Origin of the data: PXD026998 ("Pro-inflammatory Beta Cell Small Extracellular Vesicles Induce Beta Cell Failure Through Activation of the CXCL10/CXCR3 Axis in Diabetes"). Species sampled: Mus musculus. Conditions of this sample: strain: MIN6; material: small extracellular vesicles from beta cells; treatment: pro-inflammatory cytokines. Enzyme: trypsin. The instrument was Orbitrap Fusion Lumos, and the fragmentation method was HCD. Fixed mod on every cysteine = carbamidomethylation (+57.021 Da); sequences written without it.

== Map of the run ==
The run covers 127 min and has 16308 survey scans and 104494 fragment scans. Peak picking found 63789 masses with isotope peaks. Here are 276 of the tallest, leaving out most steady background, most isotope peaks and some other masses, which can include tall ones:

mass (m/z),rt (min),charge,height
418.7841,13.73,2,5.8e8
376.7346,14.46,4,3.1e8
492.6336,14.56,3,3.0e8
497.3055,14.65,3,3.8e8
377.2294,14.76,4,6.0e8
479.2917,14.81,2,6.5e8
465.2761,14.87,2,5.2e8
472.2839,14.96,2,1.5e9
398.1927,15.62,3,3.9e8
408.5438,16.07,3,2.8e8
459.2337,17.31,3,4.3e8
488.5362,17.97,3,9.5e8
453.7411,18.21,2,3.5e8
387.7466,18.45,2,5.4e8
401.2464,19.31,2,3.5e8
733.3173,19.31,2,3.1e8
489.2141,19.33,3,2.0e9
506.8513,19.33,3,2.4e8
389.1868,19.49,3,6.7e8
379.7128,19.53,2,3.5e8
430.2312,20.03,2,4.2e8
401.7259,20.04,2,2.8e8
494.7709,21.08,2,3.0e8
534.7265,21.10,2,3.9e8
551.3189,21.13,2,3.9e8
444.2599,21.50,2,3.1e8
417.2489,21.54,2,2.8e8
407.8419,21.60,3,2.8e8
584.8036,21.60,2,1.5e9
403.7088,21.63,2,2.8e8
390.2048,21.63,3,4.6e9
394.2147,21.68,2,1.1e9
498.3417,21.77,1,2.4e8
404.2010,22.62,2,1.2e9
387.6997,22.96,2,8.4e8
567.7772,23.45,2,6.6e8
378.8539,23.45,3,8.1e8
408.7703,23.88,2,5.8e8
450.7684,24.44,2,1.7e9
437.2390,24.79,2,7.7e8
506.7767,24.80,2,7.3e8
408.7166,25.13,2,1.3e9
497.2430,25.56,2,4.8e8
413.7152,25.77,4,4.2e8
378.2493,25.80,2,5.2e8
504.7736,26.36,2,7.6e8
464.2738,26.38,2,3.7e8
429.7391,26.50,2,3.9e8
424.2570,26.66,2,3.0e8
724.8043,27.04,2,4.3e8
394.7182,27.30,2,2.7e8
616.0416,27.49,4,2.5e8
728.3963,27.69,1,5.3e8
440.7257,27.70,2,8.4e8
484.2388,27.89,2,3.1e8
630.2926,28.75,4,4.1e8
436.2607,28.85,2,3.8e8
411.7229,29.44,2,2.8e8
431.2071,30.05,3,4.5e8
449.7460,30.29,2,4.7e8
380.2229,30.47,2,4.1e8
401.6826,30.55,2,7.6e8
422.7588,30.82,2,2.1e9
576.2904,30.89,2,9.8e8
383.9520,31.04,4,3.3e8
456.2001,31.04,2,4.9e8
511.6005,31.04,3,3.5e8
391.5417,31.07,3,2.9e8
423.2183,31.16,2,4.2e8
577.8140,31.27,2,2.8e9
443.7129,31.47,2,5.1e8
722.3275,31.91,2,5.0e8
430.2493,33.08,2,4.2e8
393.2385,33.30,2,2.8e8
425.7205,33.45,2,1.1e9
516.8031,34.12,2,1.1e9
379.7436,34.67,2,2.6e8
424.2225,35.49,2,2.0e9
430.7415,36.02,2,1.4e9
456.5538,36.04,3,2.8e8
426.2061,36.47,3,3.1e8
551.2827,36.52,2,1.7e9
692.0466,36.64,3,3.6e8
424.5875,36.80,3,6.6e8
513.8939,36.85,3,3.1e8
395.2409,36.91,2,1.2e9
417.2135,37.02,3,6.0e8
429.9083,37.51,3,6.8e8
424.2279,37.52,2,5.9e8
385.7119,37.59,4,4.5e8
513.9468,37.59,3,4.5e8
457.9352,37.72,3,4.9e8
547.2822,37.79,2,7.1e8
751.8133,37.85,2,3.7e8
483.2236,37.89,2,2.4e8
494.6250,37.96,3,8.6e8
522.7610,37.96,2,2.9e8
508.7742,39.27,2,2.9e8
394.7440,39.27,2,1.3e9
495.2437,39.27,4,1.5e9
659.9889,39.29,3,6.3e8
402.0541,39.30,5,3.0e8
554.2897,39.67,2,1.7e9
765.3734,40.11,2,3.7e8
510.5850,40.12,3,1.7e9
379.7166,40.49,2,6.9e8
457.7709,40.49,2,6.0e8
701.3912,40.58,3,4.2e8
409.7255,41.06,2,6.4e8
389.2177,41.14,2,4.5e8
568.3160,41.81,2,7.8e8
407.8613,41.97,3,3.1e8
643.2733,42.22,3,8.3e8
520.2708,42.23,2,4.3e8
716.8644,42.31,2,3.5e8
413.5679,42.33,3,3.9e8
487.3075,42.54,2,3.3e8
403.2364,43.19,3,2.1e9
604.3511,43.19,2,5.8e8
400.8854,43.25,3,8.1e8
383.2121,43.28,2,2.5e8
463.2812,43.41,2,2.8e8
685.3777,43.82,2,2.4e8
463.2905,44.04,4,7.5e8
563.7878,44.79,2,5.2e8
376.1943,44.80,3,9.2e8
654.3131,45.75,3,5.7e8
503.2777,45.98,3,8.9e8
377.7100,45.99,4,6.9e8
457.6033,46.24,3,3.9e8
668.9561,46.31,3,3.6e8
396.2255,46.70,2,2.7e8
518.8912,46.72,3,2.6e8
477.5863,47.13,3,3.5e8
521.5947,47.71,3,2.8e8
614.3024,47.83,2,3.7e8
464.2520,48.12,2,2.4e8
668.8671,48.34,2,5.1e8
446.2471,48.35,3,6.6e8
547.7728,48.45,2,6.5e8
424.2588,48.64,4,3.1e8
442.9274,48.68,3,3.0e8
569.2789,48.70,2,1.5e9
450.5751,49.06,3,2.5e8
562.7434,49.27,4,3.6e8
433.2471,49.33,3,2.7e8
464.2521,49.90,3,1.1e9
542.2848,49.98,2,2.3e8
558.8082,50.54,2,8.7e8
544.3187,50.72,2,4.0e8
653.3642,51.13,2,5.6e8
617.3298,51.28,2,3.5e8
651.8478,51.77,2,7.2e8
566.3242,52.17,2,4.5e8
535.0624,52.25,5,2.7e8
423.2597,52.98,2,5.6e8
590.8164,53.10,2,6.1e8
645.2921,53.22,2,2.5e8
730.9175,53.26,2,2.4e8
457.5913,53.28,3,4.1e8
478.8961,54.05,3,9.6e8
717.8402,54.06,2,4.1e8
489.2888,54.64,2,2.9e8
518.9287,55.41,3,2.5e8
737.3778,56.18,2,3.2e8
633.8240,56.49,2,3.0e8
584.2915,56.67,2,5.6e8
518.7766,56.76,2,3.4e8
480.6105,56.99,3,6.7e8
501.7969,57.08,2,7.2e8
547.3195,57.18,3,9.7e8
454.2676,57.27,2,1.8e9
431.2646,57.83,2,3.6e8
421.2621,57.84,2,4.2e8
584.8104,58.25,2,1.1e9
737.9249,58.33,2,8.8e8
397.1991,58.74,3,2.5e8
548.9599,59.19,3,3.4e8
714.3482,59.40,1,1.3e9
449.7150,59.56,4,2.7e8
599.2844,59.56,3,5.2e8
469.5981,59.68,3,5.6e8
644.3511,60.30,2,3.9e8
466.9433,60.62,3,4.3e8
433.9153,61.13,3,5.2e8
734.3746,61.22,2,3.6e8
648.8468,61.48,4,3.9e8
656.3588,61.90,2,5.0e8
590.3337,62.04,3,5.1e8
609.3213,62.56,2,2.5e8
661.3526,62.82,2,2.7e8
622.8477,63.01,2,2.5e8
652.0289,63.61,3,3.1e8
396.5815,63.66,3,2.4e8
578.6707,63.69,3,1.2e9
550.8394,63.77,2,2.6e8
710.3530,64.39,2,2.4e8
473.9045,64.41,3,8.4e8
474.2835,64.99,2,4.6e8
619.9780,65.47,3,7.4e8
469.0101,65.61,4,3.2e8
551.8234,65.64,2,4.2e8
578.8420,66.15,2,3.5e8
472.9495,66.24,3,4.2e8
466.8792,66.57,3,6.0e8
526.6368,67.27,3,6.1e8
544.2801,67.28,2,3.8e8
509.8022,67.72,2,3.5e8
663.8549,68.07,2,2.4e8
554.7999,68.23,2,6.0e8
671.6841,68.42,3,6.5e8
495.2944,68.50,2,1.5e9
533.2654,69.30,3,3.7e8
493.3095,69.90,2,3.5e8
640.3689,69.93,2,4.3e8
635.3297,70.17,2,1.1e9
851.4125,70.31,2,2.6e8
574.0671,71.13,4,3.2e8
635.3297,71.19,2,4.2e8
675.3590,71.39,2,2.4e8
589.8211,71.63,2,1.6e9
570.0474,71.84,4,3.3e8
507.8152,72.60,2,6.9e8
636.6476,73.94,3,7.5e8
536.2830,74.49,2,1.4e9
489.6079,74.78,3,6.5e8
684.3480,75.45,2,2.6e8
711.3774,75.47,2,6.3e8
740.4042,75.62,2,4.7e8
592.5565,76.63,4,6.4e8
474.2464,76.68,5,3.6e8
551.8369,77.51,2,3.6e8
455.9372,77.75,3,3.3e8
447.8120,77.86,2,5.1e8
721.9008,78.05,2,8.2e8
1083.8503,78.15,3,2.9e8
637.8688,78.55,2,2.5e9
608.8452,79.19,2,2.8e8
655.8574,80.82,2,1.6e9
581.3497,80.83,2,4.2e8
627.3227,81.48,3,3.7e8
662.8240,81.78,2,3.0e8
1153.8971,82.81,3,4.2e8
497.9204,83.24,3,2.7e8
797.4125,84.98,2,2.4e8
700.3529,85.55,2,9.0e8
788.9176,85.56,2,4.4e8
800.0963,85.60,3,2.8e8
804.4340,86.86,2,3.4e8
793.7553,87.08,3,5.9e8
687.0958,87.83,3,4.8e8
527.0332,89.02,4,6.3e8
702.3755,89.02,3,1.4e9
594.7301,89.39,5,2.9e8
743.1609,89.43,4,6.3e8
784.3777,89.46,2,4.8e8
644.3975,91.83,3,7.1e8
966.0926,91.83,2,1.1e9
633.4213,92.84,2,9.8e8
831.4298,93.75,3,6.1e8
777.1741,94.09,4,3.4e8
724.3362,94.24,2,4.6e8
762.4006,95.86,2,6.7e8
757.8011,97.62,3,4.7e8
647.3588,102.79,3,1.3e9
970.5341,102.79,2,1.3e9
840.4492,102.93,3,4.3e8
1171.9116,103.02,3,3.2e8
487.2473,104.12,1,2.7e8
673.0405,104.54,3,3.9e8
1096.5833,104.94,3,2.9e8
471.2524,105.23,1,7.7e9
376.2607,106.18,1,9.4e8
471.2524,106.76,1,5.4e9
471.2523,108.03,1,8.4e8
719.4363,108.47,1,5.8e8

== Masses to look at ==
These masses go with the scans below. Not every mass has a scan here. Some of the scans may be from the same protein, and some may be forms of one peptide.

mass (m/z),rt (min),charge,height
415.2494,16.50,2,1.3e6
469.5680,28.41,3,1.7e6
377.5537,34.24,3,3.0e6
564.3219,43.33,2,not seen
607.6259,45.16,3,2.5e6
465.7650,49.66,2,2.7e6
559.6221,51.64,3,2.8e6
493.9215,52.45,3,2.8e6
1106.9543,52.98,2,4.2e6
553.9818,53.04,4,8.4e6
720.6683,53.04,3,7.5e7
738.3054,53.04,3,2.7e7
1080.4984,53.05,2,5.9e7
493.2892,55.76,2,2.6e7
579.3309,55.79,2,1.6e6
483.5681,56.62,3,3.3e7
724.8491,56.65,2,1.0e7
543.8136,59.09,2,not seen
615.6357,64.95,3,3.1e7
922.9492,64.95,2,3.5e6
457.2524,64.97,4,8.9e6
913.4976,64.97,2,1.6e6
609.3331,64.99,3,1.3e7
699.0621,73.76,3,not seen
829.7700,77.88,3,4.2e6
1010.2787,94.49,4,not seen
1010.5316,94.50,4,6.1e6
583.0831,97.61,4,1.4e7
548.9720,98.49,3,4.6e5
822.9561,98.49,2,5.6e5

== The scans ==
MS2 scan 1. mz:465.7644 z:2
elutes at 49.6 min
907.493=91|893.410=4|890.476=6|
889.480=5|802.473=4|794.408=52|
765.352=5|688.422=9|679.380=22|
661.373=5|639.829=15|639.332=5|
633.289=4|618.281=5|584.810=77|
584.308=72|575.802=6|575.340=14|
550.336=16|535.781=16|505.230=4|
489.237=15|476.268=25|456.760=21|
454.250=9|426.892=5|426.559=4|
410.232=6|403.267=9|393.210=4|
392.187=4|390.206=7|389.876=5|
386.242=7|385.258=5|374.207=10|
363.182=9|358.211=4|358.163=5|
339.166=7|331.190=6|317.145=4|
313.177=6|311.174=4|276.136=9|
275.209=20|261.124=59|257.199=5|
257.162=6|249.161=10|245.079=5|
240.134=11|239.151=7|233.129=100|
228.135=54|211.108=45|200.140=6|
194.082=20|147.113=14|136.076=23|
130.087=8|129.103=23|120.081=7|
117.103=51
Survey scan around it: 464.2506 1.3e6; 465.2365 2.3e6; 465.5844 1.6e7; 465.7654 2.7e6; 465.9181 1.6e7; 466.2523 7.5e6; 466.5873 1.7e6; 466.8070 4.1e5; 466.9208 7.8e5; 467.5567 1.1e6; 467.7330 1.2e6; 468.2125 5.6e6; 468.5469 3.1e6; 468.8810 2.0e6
Sequences that fit:
1) QNLVIMGR (prob. 0.90)
Protein: Dihydrofolate reductase (Dhfr, P00375)
Fragment assignments: 339.166 -> b3-NH3 | 363.182 -> y3 | 456.760 -> prec-H2O^2+ | 476.268 -> y4 | 550.336 -> b5-H2O | 575.340 -> y5 | 688.422 -> y6 | 802.473 -> y7

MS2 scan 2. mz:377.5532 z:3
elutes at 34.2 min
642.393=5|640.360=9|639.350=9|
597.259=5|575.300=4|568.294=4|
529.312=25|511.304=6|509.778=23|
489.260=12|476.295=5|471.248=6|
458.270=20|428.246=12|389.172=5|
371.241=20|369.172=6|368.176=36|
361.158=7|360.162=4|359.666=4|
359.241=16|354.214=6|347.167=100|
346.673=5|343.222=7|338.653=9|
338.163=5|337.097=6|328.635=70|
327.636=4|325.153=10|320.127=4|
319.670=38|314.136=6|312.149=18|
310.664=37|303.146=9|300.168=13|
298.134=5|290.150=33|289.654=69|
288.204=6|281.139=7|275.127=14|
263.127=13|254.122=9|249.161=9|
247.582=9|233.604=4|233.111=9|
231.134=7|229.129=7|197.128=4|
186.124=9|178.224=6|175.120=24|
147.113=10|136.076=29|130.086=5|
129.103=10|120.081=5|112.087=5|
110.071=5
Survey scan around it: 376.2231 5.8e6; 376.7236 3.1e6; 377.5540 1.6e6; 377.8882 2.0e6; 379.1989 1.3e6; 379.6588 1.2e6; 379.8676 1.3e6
Sequences that fit:
1) HHTLLASPVR (prob. 0.99)
Fragment assignments: 110.071 -> imm. H | 112.087 -> imm. R-NH3 | 175.120 -> y1 | 186.124 -> y3^2+ | 275.127 -> b2 | 354.214 -> y3-NH3 | 371.241 -> y3 | 458.270 -> y4 | 471.248 -> b4-H2O | 489.260 -> b4 | 511.304 -> y5-H2O | 529.312 -> y5 | 642.393 -> y6

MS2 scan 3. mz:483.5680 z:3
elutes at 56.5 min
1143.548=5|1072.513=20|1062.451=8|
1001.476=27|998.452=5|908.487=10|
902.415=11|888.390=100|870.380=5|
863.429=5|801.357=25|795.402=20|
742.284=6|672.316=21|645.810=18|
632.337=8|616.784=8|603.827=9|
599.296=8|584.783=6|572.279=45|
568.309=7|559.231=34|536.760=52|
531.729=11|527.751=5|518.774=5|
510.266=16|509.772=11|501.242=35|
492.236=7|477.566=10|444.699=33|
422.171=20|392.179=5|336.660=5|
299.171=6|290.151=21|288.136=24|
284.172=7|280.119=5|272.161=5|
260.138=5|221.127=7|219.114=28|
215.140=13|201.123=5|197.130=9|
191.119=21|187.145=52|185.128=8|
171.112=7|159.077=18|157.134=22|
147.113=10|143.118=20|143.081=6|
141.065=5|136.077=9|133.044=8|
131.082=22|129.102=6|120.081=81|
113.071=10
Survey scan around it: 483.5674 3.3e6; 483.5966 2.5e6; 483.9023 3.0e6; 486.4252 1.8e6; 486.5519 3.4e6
Sequences that fit:
1) GTFAALSELHCDK (prob. 0.99)
Fragment assignments: 120.081 -> imm. F | 129.102 -> y1-H2O | 131.082 -> a2 | 133.044 -> imm. C(cam) | 141.065 -> b2-H2O | 143.081 -> internal AA | 147.113 -> y1 | 157.134 -> internal AL-CO | 159.077 -> b2 | 185.128 -> internal AL | 191.119 -> internal FA-CO | 201.123 -> internal LS | 219.114 -> internal FA | 272.161 -> internal ALS | 280.119 -> y4^2+ | 288.136 -> b3-H2O | 290.151 -> internal FAA | 336.660 -> y5^2+ | 392.179 -> y6-H2O^2+ | 422.171 -> y3 | 444.699 -> y7^2+ | 477.566 -> prec-H2O^3+ | 492.236 -> y8-H2O^2+ | 501.242 -> y8^2+ | 527.751 -> y9-H2O^2+ | 536.760 -> y9^2+ | 559.231 -> y4 | 572.279 -> y10^2+ | 645.810 -> y11^2+ | 672.316 -> y5 | 801.357 -> y6 | 870.380 -> y7-H2O | 888.390 -> y7 | 1001.476 -> y8 | 1072.513 -> y9 | 1143.548 -> y10

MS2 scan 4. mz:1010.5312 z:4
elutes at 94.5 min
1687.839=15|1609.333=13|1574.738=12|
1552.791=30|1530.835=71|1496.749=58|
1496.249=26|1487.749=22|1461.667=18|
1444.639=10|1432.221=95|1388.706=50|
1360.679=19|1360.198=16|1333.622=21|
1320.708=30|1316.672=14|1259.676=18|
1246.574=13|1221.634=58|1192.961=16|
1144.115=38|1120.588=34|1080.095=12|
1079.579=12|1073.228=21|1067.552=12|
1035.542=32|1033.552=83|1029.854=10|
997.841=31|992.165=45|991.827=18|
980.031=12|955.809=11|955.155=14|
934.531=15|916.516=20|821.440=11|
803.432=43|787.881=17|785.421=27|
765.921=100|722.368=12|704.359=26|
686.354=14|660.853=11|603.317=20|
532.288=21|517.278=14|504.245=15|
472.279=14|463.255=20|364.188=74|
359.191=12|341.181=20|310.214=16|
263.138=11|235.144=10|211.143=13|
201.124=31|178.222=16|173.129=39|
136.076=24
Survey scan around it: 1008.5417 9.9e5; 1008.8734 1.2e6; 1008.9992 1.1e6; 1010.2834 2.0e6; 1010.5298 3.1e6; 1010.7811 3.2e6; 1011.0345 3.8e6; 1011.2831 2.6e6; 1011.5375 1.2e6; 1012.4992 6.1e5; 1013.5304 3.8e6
Sequences that fit:
1) SIYVSATVILQSGSDMVEAERTGIPIVTSPYQIHFTK isolated at M+1 (prob. 0.90)
Fragment assignments: 136.076 -> imm. Y | 173.129 -> a2 | 201.124 -> b2 | 211.143 -> internal IP | 235.144 -> internal YV-CO | 263.138 -> internal YV | 310.214 -> internal PIV | 359.191 -> internal VSAT | 364.188 -> b3 | 463.255 -> b4 | 517.278 -> y8^2+ | 532.288 -> y4 | 603.317 -> b6-H2O | 660.853 -> y11^2+ | 704.359 -> b7-H2O | 722.368 -> b7 | 765.921 -> y13^2+ | 803.432 -> b8-H2O | 821.440 -> b8 | 916.516 -> b9-H2O | 934.531 -> b9 | 955.155 -> y26^3+ | 997.841 -> y27^3+ | 1033.552 -> y8 | 1035.542 -> y28^3+ | 1073.228 -> y29^3+ | 1079.579 -> y19^2+ | 1120.588 -> y9 | 1144.115 -> y20^2+ | 1221.634 -> y10 | 1316.672 -> y23^2+ | 1320.708 -> y11 | 1360.198 -> y24^2+ | 1388.706 -> y25^2+ | 1432.221 -> y26^2+ | 1487.749 -> y27-NH3^2+ | 1496.249 -> y27^2+ | 1496.749 -> y27^2+ isotope | 1530.835 -> y13 | 1552.791 -> y28^2+ | 1609.333 -> y29^2+

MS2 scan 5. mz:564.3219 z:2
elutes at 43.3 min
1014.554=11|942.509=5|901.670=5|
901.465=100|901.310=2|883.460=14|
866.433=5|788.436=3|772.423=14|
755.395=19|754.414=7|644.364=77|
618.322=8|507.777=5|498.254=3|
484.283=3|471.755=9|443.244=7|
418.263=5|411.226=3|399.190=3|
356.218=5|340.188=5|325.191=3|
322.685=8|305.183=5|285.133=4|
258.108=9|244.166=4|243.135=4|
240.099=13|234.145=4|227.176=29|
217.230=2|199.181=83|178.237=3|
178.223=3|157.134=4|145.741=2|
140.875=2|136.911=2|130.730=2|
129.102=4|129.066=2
Sequences that fit:
1) LIEQPELASK (prob. 0.99)
Protein: Dihydrofolate reductase (Dhfr, P00375)
Fragment assignments: 129.102 -> y1-H2O | 199.181 -> a2 | 227.176 -> b2 | 234.145 -> y2 | 240.099 -> internal EQ-H2O | 243.135 -> internal IE | 258.108 -> internal EQ | 305.183 -> y3 | 322.685 -> y6^2+ | 340.188 -> internal PEL | 356.218 -> b3 | 411.226 -> internal PELA | 418.263 -> y4 | 484.283 -> b4 | 498.254 -> internal PELAS | 507.777 -> y9^2+ | 644.364 -> y6 | 754.414 -> y7-H2O | 755.395 -> y7-NH3 | 772.423 -> y7 | 883.460 -> y8-H2O | 901.465 -> y8 | 1014.554 -> y9

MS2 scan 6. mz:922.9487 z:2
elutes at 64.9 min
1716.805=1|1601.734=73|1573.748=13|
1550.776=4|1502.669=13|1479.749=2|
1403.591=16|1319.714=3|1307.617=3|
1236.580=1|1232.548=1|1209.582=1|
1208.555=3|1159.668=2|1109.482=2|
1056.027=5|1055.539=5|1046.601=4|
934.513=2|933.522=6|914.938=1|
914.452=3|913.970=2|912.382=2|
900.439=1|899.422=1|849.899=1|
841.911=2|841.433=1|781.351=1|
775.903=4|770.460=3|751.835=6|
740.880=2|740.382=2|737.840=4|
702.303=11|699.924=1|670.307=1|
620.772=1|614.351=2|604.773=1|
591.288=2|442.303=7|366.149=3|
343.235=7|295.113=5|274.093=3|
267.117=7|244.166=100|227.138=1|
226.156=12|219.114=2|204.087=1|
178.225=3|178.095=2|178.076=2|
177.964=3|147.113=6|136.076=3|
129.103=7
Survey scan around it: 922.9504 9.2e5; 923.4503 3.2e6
Sequences that fit:
1) YMACCLLYRGDVVPK (prob. 0.99)
Protein: Tubulin alpha-4A chain (Tuba4a, P68368) (or a close relative)
Fragment assignments: 129.103 -> y1-H2O | 136.076 -> imm. Y | 147.113 -> y1 | 226.156 -> y2-H2O | 227.138 -> y2-NH3 | 244.166 -> y2 | 267.117 -> a2 | 295.113 -> b2 | 343.235 -> y3 | 366.149 -> b3 | 442.303 -> y4 | 614.351 -> y6 | 702.303 -> b11^2+ | 740.382 -> y12^2+ | 740.880 -> y12^2+ isotope | 751.835 -> b12^2+ | 770.460 -> y7 | 775.903 -> y13^2+ | 849.899 -> b14^2+ | 912.382 -> b7 | 933.522 -> y8 | 1046.601 -> y9 | 1159.668 -> y10 | 1319.714 -> y11 | 1403.591 -> b11 | 1479.749 -> y12 | 1502.669 -> b12 | 1550.776 -> y13 | 1573.748 -> a13 | 1601.734 -> b13

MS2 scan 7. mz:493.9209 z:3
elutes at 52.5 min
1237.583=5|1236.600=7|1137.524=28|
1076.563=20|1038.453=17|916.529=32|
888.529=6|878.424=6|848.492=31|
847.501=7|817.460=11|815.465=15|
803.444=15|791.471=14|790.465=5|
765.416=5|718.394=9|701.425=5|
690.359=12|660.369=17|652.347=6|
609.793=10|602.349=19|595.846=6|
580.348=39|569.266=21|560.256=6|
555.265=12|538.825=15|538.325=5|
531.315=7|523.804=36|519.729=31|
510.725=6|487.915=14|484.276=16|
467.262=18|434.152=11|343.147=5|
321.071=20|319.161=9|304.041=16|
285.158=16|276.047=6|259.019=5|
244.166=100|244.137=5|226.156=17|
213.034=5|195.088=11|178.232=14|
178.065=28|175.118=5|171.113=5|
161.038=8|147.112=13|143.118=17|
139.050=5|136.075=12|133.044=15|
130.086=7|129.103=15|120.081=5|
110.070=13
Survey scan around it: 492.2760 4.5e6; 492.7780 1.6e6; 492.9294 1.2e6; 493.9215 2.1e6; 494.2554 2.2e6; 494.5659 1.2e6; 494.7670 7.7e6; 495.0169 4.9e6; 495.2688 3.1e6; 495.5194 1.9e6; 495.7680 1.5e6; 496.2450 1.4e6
Relative to scan 6, the neutral mass is about 365.14 Da lighter. The peaks in common include that scan's y1 and y2. Shifted by that mass, divided by the ion's charge: that scan's b11 to 1038.453 (b8 here), b11^2+ to 519.729 (b8^2+ here), b12 to 1137.524 (b9 here), b12^2+ to 569.266 (b9^2+ here), b13 to 1236.600 (b10 here).
Sequences that fit:
1) CCLLYRGDVVPK (prob. 0.99)
Protein: Tubulin alpha-4A chain (Tuba4a, P68368) (or a close relative)
Fragment assignments: 129.103 -> y1-H2O | 130.086 -> y1-NH3 | 133.044 -> a1 | 136.075 -> imm. Y | 147.112 -> y1 | 226.156 -> y2-H2O | 244.166 -> y2 | 321.071 -> b2 | 434.152 -> b3 | 467.262 -> y8^2+ | 487.915 -> prec-H2O^3+ | 510.725 -> b8-H2O^2+ | 519.729 -> b8^2+ | 523.804 -> y9^2+ | 560.256 -> b9-H2O^2+ | 569.266 -> b9^2+ | 580.348 -> y10^2+ | 609.793 -> b10-H2O^2+ | 660.369 -> y11^2+ | 1038.453 -> b8 | 1137.524 -> b9 | 1236.600 -> b10

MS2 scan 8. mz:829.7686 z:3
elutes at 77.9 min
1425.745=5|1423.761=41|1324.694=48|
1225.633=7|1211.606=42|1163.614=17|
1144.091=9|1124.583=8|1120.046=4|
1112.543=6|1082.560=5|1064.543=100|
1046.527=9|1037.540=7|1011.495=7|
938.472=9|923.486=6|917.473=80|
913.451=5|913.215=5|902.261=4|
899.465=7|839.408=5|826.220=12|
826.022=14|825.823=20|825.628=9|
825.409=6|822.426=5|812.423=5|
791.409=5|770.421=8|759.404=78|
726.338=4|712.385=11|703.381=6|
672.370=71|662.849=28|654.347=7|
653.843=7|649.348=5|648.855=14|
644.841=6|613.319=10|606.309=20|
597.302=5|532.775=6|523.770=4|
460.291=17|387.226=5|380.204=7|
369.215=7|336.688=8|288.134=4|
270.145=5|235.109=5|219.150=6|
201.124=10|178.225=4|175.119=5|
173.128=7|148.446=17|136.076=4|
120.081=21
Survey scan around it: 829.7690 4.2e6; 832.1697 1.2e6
Sequences that fit:
1) VTSVVFHPSQELVFSASPDATIR (prob. 0.99)
Protein: Pre-mRNA-processing factor 19 (Prpf19, Q99KP6)
Fragment assignments: 120.081 -> imm. F | 173.128 -> a2 | 175.119 -> y1 | 201.124 -> b2 | 235.109 -> internal FS | 270.145 -> b3-H2O | 336.688 -> y6^2+ | 369.215 -> b4-H2O | 380.204 -> y7^2+ | 387.226 -> b4 | 460.291 -> y4 | 523.770 -> y10-H2O^2+ | 532.775 -> y10^2+ | 597.302 -> b11-H2O^2+ | 606.309 -> b11^2+ | 653.843 -> b12-H2O^2+ | 654.347 -> internal PSQELV | 662.849 -> b12^2+ | 672.370 -> y6 | 712.385 -> b13^2+ | 759.404 -> y7 | 770.421 -> b7 | 812.423 -> y8-H2O | 899.465 -> y9-H2O | 917.473 -> y9 | 1046.527 -> y10-H2O | 1064.543 -> y10 | 1082.560 -> b10 | 1144.091 -> y21^2+ | 1163.614 -> y11 | 1211.606 -> b11 | 1324.694 -> b12 | 1423.761 -> b13

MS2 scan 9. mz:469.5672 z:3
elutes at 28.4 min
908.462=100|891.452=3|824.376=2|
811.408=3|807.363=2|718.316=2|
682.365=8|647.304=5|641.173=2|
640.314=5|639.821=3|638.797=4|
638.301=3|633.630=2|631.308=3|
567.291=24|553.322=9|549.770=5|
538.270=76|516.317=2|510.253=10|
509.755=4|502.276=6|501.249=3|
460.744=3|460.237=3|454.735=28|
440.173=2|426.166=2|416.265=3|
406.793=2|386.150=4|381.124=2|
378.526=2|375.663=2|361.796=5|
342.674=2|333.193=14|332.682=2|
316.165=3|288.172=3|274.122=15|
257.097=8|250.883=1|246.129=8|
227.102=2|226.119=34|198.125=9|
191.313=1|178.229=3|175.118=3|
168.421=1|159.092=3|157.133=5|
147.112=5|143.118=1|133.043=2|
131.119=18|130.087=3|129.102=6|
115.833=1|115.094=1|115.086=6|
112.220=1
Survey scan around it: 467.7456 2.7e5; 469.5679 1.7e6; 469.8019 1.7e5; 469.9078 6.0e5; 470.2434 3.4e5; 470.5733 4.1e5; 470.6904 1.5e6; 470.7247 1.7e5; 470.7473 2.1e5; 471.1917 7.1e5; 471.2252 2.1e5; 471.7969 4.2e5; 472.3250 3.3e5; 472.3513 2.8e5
Sequences that fit:
1) ICPQPEEHRIQ (prob. 0.99)
Fragment assignments: 133.043 -> imm. C(cam) | 198.125 -> internal PQ-CO | 226.119 -> internal PQ | 227.102 -> internal PE | 246.129 -> a2 | 274.122 -> b2 | 332.682 -> y5-H2O^2+ | 378.526 -> y9^3+ | 386.150 -> internal CPQ | 416.265 -> y3 | 454.735 -> y7^2+ | 509.755 -> y8-H2O^2+ | 510.253 -> y8-NH3^2+ | 553.322 -> y4 | 567.291 -> y9^2+ | 638.301 -> y10-H2O^2+ | 638.797 -> y10-NH3^2+ | 647.304 -> y10^2+ | 682.365 -> y5 | 718.316 -> internal PQPEEH | 811.408 -> y6 | 908.462 -> y7

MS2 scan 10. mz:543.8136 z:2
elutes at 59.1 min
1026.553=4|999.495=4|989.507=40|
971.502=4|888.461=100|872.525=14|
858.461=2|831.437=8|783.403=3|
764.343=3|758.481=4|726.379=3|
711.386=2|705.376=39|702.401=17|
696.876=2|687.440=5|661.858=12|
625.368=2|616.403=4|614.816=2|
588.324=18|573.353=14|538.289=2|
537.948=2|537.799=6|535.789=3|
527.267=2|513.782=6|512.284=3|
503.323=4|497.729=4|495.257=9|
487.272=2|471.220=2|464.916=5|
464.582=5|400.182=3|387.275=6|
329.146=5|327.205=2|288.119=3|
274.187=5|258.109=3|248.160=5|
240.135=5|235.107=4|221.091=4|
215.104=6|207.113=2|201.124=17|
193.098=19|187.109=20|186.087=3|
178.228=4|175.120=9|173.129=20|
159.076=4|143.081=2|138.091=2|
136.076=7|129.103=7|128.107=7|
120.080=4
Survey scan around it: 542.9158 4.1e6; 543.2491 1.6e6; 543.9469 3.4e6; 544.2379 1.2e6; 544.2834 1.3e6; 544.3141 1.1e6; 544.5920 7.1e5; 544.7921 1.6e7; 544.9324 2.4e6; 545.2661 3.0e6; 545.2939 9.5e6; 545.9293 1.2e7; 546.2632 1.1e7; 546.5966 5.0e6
Sequences that fit:
1) DVNAAIAAIKT (prob. 0.90)
Protein: Tubulin alpha-4A chain (Tuba4a, P68368)
Fragment assignments: 187.109 -> a2 | 215.104 -> b2 | 248.160 -> y2 | 329.146 -> b3 | 400.182 -> b4 | 471.220 -> b5 | 503.323 -> y5 | 616.403 -> y6 | 687.440 -> y7 | 726.379 -> b8 | 758.481 -> y8 | 872.525 -> y9

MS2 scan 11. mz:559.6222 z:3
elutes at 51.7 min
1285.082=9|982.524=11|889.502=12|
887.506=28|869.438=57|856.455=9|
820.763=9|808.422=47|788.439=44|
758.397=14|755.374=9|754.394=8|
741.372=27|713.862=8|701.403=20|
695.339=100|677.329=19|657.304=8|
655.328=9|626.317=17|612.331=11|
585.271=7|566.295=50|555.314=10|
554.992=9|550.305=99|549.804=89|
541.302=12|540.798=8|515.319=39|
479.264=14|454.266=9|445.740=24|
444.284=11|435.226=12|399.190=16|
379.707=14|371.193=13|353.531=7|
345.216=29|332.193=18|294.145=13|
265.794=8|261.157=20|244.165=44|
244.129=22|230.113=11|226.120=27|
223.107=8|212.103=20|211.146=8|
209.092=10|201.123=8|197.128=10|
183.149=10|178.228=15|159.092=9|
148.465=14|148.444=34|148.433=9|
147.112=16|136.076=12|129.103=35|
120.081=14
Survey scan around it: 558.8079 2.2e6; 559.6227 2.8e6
Sequences that fit:
1) DKPITGEQIESFANK (prob. 0.99)
Protein: THO complex subunit 1 (Thoc1, Q8R3N6)
Fragment assignments: 120.081 -> imm. F | 129.103 -> y1-H2O | 147.112 -> y1 | 226.120 -> b2-H2O | 244.129 -> b2 | 261.157 -> y2 | 332.193 -> y3 | 371.193 -> b7^2+ | 435.226 -> b8^2+ | 454.266 -> b4 | 479.264 -> y4 | 555.314 -> b5 | 566.295 -> y5 | 612.331 -> b6 | 626.317 -> internal PITGEQ | 677.329 -> y6-H2O | 695.339 -> y6 | 741.372 -> b7 | 808.422 -> y7 | 869.438 -> b8 | 982.524 -> b9
Looks chimeric with: QTVSWAVTPK/2 at m/z 558.81, with 230.113 -> b2 | 244.165 -> y2 | 345.216 -> y3 | 444.284 -> y4 | 515.319 -> y5 | 701.403 -> y6

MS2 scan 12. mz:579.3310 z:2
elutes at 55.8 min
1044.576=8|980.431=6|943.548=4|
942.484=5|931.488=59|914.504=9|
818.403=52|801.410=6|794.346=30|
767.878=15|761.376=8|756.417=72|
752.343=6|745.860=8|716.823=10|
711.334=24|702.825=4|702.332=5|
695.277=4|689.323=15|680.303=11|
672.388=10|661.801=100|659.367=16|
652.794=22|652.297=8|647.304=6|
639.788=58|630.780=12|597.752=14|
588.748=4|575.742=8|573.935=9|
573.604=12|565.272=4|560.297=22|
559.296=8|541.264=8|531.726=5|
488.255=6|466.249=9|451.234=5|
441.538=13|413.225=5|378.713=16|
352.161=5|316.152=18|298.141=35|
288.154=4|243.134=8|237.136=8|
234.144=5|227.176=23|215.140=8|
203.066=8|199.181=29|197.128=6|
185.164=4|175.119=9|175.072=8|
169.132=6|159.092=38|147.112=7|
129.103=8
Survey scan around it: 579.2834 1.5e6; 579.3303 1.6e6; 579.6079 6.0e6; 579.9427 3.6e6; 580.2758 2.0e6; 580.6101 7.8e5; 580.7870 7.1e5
Sequences that fit:
1) ILIGNEELTR (prob. 0.75)
Protein: THO complex subunit 1 (Thoc1, Q8R3N6), if the peptide is right
Fragment assignments: 175.119 -> y1 | 199.181 -> a2 | 227.176 -> b2 | 466.249 -> y8^2+ | 761.376 -> y6 | 818.403 -> y7 | 931.488 -> y8 | 1044.576 -> y9
Looks chimeric with: VHDVNDNWPVFTHR/3 at m/z 579.28, with 237.136 -> b2 | 352.161 -> b3 | 413.225 -> y3 | 451.234 -> b4 | 560.297 -> y4 | 565.272 -> b5 | 659.367 -> y5 | 680.303 -> b6 | 756.417 -> y6 | 794.346 -> b7 | 980.431 -> b8

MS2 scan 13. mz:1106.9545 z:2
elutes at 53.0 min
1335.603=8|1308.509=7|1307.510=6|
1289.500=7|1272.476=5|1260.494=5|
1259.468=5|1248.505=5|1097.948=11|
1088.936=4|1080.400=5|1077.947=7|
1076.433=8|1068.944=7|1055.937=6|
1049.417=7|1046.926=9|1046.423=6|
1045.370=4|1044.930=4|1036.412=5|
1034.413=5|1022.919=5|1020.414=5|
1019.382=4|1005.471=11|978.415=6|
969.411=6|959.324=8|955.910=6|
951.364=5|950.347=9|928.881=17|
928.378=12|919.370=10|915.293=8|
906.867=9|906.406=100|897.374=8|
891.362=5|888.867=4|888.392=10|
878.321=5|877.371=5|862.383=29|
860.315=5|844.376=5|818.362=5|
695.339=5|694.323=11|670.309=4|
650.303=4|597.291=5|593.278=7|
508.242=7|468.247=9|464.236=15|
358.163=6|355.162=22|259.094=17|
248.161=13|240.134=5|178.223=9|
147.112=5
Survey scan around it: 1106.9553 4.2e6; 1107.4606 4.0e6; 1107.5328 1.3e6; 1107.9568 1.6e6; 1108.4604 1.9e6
Sequences that fit:
1) EEVPAADLSDQVPDTESETK with an iron(III) ion in place of three protons (+52.911 Da); the site is not settled (prob. 0.90)
Fragment assignments: 147.112 -> y1 | 240.134 -> internal PAA | 248.161 -> y2 | 259.094 -> b2 | 358.163 -> b3 | 464.236 -> y4 | 508.242 -> b5-H2O | 593.278 -> y5 | 597.291 -> b6 | 694.323 -> y6 | 860.315 -> b8-H2O | 878.321 -> b8 | 888.392 -> y8-H2O | 906.406 -> y8 | 919.370 -> y17-H2O^2+ | 928.378 -> y17^2+ | 928.881 -> y17^2+ isotope | 969.411 -> y18-NH3^2+ | 1005.471 -> y9 | 1097.948 -> prec-H2O^2+ | 1289.500 -> b12-H2O | 1307.510 -> b12 | 1308.509 -> b12 isotope | 1335.603 -> y12

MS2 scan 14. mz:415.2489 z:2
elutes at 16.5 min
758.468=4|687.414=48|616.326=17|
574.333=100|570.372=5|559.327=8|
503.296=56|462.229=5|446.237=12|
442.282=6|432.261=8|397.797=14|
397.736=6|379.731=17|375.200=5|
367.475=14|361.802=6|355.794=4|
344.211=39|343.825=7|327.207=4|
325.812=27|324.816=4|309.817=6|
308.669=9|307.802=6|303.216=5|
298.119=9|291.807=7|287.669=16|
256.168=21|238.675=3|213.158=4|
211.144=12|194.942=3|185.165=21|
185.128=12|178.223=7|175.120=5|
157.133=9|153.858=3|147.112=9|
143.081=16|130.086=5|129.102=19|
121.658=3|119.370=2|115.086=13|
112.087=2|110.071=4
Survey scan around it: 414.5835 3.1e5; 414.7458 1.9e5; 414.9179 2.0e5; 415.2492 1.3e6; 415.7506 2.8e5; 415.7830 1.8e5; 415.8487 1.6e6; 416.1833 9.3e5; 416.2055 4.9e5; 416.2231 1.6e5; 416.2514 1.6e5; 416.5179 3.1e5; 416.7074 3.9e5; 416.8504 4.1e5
Sequences that fit:
1) AALAAERK (prob. 0.99)
Protein: Dynamin-2 (Dnm2, P39054) (or a close relative)
Fragment assignments: 112.087 -> imm. R-NH3 | 115.086 -> a2 | 129.102 -> y1-H2O | 130.086 -> y1-NH3 | 143.081 -> b2 | 147.112 -> y1 | 157.133 -> internal AL-CO | 185.128 -> internal AL | 256.168 -> b3 | 287.669 -> y5^2+ | 303.216 -> y2 | 327.207 -> b4 | 344.211 -> y6^2+ | 379.731 -> y7^2+ | 432.261 -> y3 | 503.296 -> y4 | 574.333 -> y5 | 687.414 -> y6

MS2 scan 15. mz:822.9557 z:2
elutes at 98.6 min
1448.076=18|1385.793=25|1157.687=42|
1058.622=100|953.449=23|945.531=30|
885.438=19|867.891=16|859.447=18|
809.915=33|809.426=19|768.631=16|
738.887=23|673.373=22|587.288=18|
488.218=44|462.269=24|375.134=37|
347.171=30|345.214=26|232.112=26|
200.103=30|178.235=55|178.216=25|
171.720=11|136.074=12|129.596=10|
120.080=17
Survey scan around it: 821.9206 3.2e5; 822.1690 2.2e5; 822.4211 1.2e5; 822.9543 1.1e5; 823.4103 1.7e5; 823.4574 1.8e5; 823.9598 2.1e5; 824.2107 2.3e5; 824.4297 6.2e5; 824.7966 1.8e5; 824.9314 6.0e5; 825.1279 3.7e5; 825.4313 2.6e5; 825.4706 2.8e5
Sequences that fit:
1) CVDLVIQELISTVR (prob. 0.90)
Protein: Dynamin-2 (Dnm2, P39054)
Fragment assignments: 232.112 -> a2 | 375.134 -> b3 | 462.269 -> y4 | 488.218 -> b4 | 587.288 -> b5 | 945.531 -> y8 | 1058.622 -> y9 | 1157.687 -> y10 | 1385.793 -> y12

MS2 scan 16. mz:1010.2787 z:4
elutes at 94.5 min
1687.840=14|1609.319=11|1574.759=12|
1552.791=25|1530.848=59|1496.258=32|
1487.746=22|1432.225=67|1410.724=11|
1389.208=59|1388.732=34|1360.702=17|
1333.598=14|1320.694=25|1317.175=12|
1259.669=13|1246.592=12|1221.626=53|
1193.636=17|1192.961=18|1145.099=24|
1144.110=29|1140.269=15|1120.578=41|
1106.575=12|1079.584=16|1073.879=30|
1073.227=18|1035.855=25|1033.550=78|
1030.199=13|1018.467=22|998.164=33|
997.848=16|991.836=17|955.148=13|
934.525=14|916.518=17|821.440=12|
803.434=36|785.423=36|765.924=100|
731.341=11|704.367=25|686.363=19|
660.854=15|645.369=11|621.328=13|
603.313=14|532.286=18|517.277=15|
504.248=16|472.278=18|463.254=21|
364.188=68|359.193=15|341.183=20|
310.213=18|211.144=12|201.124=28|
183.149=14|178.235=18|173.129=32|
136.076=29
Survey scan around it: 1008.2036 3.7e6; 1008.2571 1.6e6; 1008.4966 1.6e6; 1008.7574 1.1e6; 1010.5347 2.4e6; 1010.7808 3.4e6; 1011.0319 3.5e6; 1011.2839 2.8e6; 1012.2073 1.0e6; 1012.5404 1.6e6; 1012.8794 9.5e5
Sequences that fit:
1) SIYVSATVILQSGSDMVEAERTGIPIVTSPYQIHFTK (prob. 0.99)
Fragment assignments: 136.076 -> imm. Y | 173.129 -> a2 | 183.149 -> internal IP-CO | 201.124 -> b2 | 211.144 -> internal IP | 310.213 -> internal PIV | 359.193 -> internal VSAT | 364.188 -> b3 | 463.254 -> b4 | 517.277 -> y8^2+ | 532.286 -> y4 | 603.313 -> b6-H2O | 621.328 -> b6 | 645.369 -> y5 | 660.854 -> y11^2+ | 704.367 -> b7-H2O | 765.924 -> y13^2+ | 803.434 -> b8-H2O | 821.440 -> b8 | 916.518 -> b9-H2O | 934.525 -> b9 | 955.148 -> y26^3+ | 997.848 -> y27^3+ | 1033.550 -> y8 | 1073.227 -> y29^3+ | 1079.584 -> y19^2+ | 1120.578 -> y9 | 1144.110 -> y20^2+ | 1193.636 -> y21^2+ | 1221.626 -> y10 | 1320.694 -> y11 | 1388.732 -> b14-H2O | 1432.225 -> y26^2+ | 1487.746 -> y27-NH3^2+ | 1496.258 -> y27^2+ | 1530.848 -> y13 | 1552.791 -> y28^2+ | 1609.319 -> y29^2+

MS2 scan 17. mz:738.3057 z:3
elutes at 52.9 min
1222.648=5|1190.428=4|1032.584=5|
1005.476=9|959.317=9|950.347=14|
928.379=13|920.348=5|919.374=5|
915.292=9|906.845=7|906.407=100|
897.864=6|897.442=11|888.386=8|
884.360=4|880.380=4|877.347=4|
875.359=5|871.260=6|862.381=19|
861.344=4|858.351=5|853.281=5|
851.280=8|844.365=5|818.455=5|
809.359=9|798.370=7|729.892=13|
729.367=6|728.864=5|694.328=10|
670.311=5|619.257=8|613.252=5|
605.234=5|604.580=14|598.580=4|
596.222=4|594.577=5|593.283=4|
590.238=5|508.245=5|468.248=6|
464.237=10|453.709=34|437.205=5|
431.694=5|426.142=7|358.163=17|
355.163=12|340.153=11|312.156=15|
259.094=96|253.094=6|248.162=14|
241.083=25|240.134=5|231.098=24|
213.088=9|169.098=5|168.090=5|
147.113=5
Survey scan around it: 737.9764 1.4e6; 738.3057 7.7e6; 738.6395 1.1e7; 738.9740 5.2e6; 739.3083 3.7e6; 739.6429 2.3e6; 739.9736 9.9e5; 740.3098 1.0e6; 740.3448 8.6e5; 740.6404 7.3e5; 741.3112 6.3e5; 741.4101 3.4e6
The same neutral mass as scan 13, at another charge and at about the same time. Shared peaks include scan 13's y1, y2, y4, y5, y6, y8, y9 and y17^2+.
Sequences that fit:
1) EEVPAADLSDQVPDTESETK, carrying an iron(III) ion in place of three protons (+52.911 Da) at an undetermined site (prob. 0.90)
Fragment assignments: 147.113 -> y1 | 169.098 -> internal PA | 213.088 -> internal PD | 231.098 -> a2 | 240.134 -> internal PAA | 241.083 -> b2-H2O | 248.162 -> y2 | 259.094 -> b2 | 312.156 -> internal VPD | 340.153 -> b3-H2O | 358.163 -> b3 | 437.205 -> b4-H2O | 453.709 -> y8^2+ | 464.237 -> y4 | 508.245 -> b5-H2O | 593.283 -> y5 | 619.257 -> y17^3+ | 694.328 -> y6 | 809.359 -> y7 | 906.407 -> y8 | 919.374 -> y17-H2O^2+ | 928.379 -> y17^2+ | 1005.476 -> y9 | 1190.428 -> b11-H2O

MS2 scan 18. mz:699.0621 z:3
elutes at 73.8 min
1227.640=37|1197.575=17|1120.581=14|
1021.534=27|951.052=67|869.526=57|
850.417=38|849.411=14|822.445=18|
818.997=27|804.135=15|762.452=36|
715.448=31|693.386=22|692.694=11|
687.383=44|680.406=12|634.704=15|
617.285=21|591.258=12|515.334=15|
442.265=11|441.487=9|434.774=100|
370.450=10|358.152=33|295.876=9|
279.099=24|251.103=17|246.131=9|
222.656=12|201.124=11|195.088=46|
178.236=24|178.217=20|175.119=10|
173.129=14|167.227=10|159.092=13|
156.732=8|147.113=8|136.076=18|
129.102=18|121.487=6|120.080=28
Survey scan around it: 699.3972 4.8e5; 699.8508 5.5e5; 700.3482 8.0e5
Sequences that fit:
1) GHYTIGKEIIDPVLDRIR (prob. 0.90)
Protein: Tubulin alpha-4A chain (Tuba4a, P68368)
Fragment assignments: 136.076 -> imm. Y | 175.119 -> y1 | 195.088 -> b2 | 222.656 -> y3^2+ | 358.152 -> b3 | 434.774 -> y7^2+ | 693.386 -> prec-NH3^3+ | 762.452 -> y13^2+ | 818.997 -> y14^2+ | 869.526 -> y15^2+ | 951.052 -> y16^2+ | 1227.640 -> b11

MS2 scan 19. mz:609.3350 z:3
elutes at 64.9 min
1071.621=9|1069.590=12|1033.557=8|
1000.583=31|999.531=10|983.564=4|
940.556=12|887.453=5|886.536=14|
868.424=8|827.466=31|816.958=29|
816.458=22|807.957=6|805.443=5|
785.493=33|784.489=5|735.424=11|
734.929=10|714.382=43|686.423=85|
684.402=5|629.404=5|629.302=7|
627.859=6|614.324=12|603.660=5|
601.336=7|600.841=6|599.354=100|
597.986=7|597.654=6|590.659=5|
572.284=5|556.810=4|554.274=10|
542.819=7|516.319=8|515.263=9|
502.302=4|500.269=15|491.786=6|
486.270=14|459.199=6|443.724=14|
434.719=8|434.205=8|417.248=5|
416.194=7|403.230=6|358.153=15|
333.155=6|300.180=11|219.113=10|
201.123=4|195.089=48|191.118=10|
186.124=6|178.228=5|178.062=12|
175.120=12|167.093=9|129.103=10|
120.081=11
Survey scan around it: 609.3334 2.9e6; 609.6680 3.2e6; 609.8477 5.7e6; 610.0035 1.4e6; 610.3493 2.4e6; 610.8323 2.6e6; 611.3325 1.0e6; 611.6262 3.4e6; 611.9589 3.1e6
Against scan 18, the neutral mass is about 269.18 Da lighter. The peaks in common include scan 18's b2, b3 and y1. Moved by the same mass, divided by the ion's charge: scan 18's y7^2+ to 300.180 (y5^2+ here), y13^2+ to 627.859 (y11^2+ here), y14^2+ to 684.402 (y12^2+ here), y15^2+ to 734.929 (y13^2+ here), y16^2+ to 816.458 (y14^2+ here).
Sequences that fit:
1) GHYTIGKEIIDPVLDR (prob. 0.99)
Protein: Tubulin alpha-4A chain (Tuba4a, P68368)
Fragment assignments: 167.093 -> a2 | 175.120 -> y1 | 186.124 -> internal GK | 195.089 -> b2 | 300.180 -> y5^2+ | 358.153 -> b3 | 403.230 -> y3 | 434.719 -> b8-H2O^2+ | 443.724 -> b8^2+ | 459.199 -> b4 | 500.269 -> b9^2+ | 502.302 -> y4 | 515.263 -> internal HYTI | 554.274 -> b5-H2O | 556.810 -> b10^2+ | 572.284 -> b5 | 599.354 -> y5 | 603.660 -> prec-NH3^3+ | 614.324 -> b11^2+ | 627.859 -> y11^2+ | 629.302 -> b6 | 684.402 -> y12^2+ | 714.382 -> y6 | 734.929 -> y13^2+ | 735.424 -> y13^2+ isotope | 816.458 -> y14^2+ | 816.958 -> y14^2+ isotope | 827.466 -> y7 | 940.556 -> y8 | 999.531 -> b9 | 1069.590 -> y9
Looks chimeric with: FANTVGLVIER/2 at m/z 609.85, with 219.113 -> b2 | 333.155 -> b3 | 417.248 -> y3 | 434.205 -> b4 | 516.319 -> y4 | 629.404 -> y5 | 686.423 -> y6 | 785.493 -> y7 | 886.536 -> y8 | 1000.583 -> y9 | 1071.621 -> y10

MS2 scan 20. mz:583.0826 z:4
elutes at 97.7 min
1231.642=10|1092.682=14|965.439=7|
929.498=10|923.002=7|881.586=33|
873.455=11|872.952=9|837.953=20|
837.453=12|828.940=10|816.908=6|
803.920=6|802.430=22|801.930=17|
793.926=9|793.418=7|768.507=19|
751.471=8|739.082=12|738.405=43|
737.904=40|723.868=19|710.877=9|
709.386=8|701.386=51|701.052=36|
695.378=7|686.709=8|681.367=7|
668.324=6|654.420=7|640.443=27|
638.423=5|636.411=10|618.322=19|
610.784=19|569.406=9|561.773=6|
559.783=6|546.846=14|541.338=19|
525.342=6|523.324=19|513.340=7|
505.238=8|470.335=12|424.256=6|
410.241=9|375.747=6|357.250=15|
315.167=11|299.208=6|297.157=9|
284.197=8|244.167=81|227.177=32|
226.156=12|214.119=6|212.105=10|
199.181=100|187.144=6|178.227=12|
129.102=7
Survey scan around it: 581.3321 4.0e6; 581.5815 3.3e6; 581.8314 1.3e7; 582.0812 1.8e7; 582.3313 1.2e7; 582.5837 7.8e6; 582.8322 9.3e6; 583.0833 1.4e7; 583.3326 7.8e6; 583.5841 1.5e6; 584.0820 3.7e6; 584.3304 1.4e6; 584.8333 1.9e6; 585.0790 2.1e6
Sequences that fit: not identified

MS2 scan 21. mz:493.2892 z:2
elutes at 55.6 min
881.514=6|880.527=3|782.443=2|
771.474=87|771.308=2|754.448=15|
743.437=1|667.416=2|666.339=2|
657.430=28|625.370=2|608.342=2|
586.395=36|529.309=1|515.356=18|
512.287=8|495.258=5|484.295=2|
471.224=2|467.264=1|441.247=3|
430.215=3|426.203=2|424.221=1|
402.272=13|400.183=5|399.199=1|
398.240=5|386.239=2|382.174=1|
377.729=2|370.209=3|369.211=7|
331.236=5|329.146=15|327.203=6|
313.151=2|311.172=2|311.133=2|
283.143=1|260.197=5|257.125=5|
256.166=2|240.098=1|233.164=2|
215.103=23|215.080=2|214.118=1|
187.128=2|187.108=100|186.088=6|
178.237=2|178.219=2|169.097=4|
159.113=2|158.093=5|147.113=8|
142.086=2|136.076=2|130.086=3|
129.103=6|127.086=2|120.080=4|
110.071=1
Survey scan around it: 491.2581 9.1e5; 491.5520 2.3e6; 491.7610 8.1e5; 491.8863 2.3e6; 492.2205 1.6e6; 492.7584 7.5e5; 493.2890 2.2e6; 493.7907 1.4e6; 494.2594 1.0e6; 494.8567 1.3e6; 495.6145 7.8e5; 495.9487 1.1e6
Compared with scan 10, the neutral mass is about 101.05 Da lighter. Recurring here: scan 10's b2, b3, b4 and b5. Moved by the same mass: that scan's y2 to 147.113 (y1 here), y5 to 402.272 (y4 here), y6 to 515.356 (y5 here), y7 to 586.395 (y6 here), y8 to 657.430 (y7 here).
Sequences that fit:
1) DVNAAIAAIK (prob. 0.99)
Protein: Tubulin alpha-4A chain (Tuba4a, P68368)
Fragment assignments: 129.103 -> y1-H2O | 130.086 -> y1-NH3 | 147.113 -> y1 | 158.093 -> internal NA-CO | 186.088 -> internal NA | 187.108 -> a2 | 214.118 -> internal VN | 215.103 -> b2 | 256.166 -> internal AAI | 257.125 -> internal NAA | 260.197 -> y2 | 311.133 -> b3-H2O | 327.203 -> internal AAIA | 329.146 -> b3 | 331.236 -> y3 | 370.209 -> internal NAAI | 377.729 -> y8-NH3^2+ | 382.174 -> b4-H2O | 386.239 -> y8^2+ | 400.183 -> b4 | 402.272 -> y4 | 471.224 -> b5 | 515.356 -> y5 | 586.395 -> y6 | 657.430 -> y7 | 754.448 -> y8-NH3 | 771.474 -> y8

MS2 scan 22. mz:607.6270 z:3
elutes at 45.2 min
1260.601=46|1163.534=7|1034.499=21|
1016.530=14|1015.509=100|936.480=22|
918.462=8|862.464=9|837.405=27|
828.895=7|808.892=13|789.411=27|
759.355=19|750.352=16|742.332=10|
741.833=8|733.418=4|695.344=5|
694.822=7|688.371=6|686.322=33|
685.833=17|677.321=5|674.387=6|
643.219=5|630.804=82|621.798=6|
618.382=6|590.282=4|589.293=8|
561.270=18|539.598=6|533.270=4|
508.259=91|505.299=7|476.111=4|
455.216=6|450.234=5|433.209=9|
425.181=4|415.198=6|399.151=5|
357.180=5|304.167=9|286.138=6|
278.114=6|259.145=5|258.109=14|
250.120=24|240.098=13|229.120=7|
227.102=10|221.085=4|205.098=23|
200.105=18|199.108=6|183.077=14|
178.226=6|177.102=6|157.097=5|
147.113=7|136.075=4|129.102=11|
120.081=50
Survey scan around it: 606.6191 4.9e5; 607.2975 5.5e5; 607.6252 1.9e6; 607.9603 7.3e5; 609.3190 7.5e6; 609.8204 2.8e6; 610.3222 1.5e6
Sequences that fit:
1) FGVEQPEGDEDLTKEK (prob. 0.99)
Protein: DNA-directed RNA polymerase II subunit RPB1 (Polr2a, P08775)
Fragment assignments: 120.081 -> imm. F | 129.102 -> y1-H2O | 147.113 -> y1 | 157.097 -> internal GV | 177.102 -> a2 | 199.108 -> internal PE-CO | 205.098 -> b2 | 227.102 -> internal PE | 229.120 -> internal VE | 240.098 -> internal EQ-H2O | 258.109 -> internal EQ | 286.138 -> internal GVE | 304.167 -> b3 | 357.180 -> internal VEQ | 399.151 -> internal PEGD | 415.198 -> b4-H2O | 433.209 -> b4 | 505.299 -> y4 | 533.270 -> a5 | 539.598 -> y14^3+ | 561.270 -> b5 | 618.382 -> y5 | 621.798 -> y11-H2O^2+ | 630.804 -> y11^2+ | 643.219 -> internal PEGDED | 685.833 -> y12-H2O^2+ | 686.322 -> y12-NH3^2+ | 694.822 -> y12^2+ | 733.418 -> y6 | 750.352 -> y13-H2O^2+ | 759.355 -> y13^2+ | 808.892 -> y14^2+ | 828.895 -> y15-NH3^2+ | 837.405 -> y15^2+ | 862.464 -> y7 | 1034.499 -> y9 | 1163.534 -> y10 | 1260.601 -> y11
Looks chimeric with: NYFTVAQNEK/2 at m/z 607.30, with 278.114 -> b2 | 425.181 -> b3 | 589.293 -> y5 | 789.411 -> y7 | 936.480 -> y8

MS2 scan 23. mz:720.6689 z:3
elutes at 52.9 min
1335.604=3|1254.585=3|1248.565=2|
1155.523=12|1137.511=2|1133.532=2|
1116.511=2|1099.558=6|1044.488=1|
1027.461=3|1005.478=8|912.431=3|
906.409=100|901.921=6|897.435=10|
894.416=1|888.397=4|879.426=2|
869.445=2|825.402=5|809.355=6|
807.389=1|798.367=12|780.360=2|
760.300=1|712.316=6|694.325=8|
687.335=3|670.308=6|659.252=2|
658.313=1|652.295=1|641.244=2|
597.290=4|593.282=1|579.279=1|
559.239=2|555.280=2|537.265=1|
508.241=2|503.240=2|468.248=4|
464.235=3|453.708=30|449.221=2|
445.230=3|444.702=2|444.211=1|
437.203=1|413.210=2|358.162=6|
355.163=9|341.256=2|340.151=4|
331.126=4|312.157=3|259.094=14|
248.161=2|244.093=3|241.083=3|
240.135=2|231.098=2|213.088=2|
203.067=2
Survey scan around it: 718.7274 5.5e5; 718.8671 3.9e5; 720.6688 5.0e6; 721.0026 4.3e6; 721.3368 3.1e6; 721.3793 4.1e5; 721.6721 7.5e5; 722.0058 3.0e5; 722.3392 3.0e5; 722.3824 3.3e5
Compared with scan 13, this peptide measures about 52.91 Da lighter. The peaks in common include that scan's b6, y2, y4, y5, y6, y8, y9 and y12. Moved by the same mass, divided by the ion's charge: that scan's b8 to 825.402, b12 to 1254.585, y17^2+ to 901.921.
Sequences that fit:
1) EEVPAADLSDQVPDTESETK (prob. 0.99)
Fragment assignments: 203.067 -> internal SD | 213.088 -> internal PD | 231.098 -> a2 | 240.135 -> internal PAA | 241.083 -> b2-H2O | 244.093 -> internal DQ | 248.161 -> y2 | 259.094 -> b2 | 312.157 -> internal VPD | 331.126 -> internal SDQ | 340.151 -> b3-H2O | 355.163 -> internal PAAD | 358.162 -> b3 | 437.203 -> b4-H2O | 444.211 -> internal LSDQ | 444.702 -> y8-H2O^2+ | 453.708 -> y8^2+ | 464.235 -> y4 | 468.248 -> internal PAADL | 503.240 -> y9^2+ | 508.241 -> b5-H2O | 555.280 -> internal PAADLS | 579.279 -> b6-H2O | 593.282 -> y5 | 597.290 -> b6 | 659.252 -> internal PDTESE | 694.325 -> y6 | 712.316 -> b7 | 807.389 -> b8-H2O | 809.355 -> y7 | 825.402 -> b8 | 888.397 -> y8-H2O | 894.416 -> b9-H2O | 901.921 -> y17^2+ | 906.409 -> y8 | 912.431 -> b9 | 1005.478 -> y9 | 1027.461 -> b10 | 1116.511 -> y10-NH3 | 1133.532 -> y10 | 1137.511 -> b11-H2O | 1155.523 -> b11 | 1248.565 -> y11 | 1254.585 -> b12 | 1335.604 -> y12

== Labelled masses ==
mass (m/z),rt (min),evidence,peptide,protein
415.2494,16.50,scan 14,AALAAERK,Dnm2 (or a close relative)
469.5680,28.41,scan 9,ICPQPEEHRIQ,-
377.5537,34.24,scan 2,HHTLLASPVR,-
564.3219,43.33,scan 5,LIEQPELASK,Dhfr
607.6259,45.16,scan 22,FGVEQPEGDEDLTKEK,Polr2a
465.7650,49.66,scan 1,QNLVIMGR,Dhfr
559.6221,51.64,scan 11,DKPITGEQIESFANK,Thoc1
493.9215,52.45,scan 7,CCLLYRGDVVPK,Tuba4a (or a close relative)
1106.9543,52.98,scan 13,EEVPAADLSDQVPDTESETK + an iron(III) ion in place of three protons (+52.911 Da) (site open),-
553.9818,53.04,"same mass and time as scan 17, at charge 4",EEVPAADLSDQVPDTESETK with an iron(III) ion in place of three protons (+52.911 Da); the site is not settled,-
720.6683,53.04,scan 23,EEVPAADLSDQVPDTESETK,-
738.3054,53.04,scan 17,"EEVPAADLSDQVPDTESETK, carrying an iron(III) ion in place of three protons (+52.911 Da) at an undetermined site",-
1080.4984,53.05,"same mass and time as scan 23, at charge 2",EEVPAADLSDQVPDTESETK,-
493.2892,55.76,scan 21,DVNAAIAAIK,Tuba4a
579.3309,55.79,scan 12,ILIGNEELTR (uncertain),"Thoc1, if the peptide is right"
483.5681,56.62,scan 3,GTFAALSELHCDK,-
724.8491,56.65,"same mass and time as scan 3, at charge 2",GTFAALSELHCDK,-
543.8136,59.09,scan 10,DVNAAIAAIKT,Tuba4a
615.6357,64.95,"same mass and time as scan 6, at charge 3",YMACCLLYRGDVVPK,Tuba4a (or a close relative)
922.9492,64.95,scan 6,YMACCLLYRGDVVPK,Tuba4a (or a close relative)
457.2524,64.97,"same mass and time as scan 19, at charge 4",GHYTIGKEIIDPVLDR,Tuba4a
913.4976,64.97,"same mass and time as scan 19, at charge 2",GHYTIGKEIIDPVLDR,Tuba4a
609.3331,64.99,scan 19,GHYTIGKEIIDPVLDR,Tuba4a
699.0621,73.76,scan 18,GHYTIGKEIIDPVLDRIR,Tuba4a
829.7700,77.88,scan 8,VTSVVFHPSQELVFSASPDATIR,Prpf19
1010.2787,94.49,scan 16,SIYVSATVILQSGSDMVEAERTGIPIVTSPYQIHFTK,-
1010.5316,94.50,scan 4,SIYVSATVILQSGSDMVEAERTGIPIVTSPYQIHFTK isolated at M+1,-
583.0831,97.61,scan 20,unknown,-
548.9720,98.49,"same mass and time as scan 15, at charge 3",CVDLVIQELISTVR,Dnm2
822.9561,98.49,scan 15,CVDLVIQELISTVR,Dnm2

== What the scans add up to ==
- Scans 1 and 5: 2 peptides of Dihydrofolate reductase (Dhfr, P00375). These scans cover residues 48-55 and 100-109 of its 187 residues.
- Scans 6, 7, 10, 18, 19 and 21: 6 peptides of Tubulin alpha-4A chain (Tuba4a, P68368). These scans cover residues 106-123 and 312-337 of its 448 residues. 2 of the peptides could also come from a close relative.
- Scans 14 and 15: 2 peptides of Dynamin-2 (Dnm2, P39054). These scans cover residues 250-257 and 427-440 of its 870 residues. 1 of the peptides could also come from a close relative.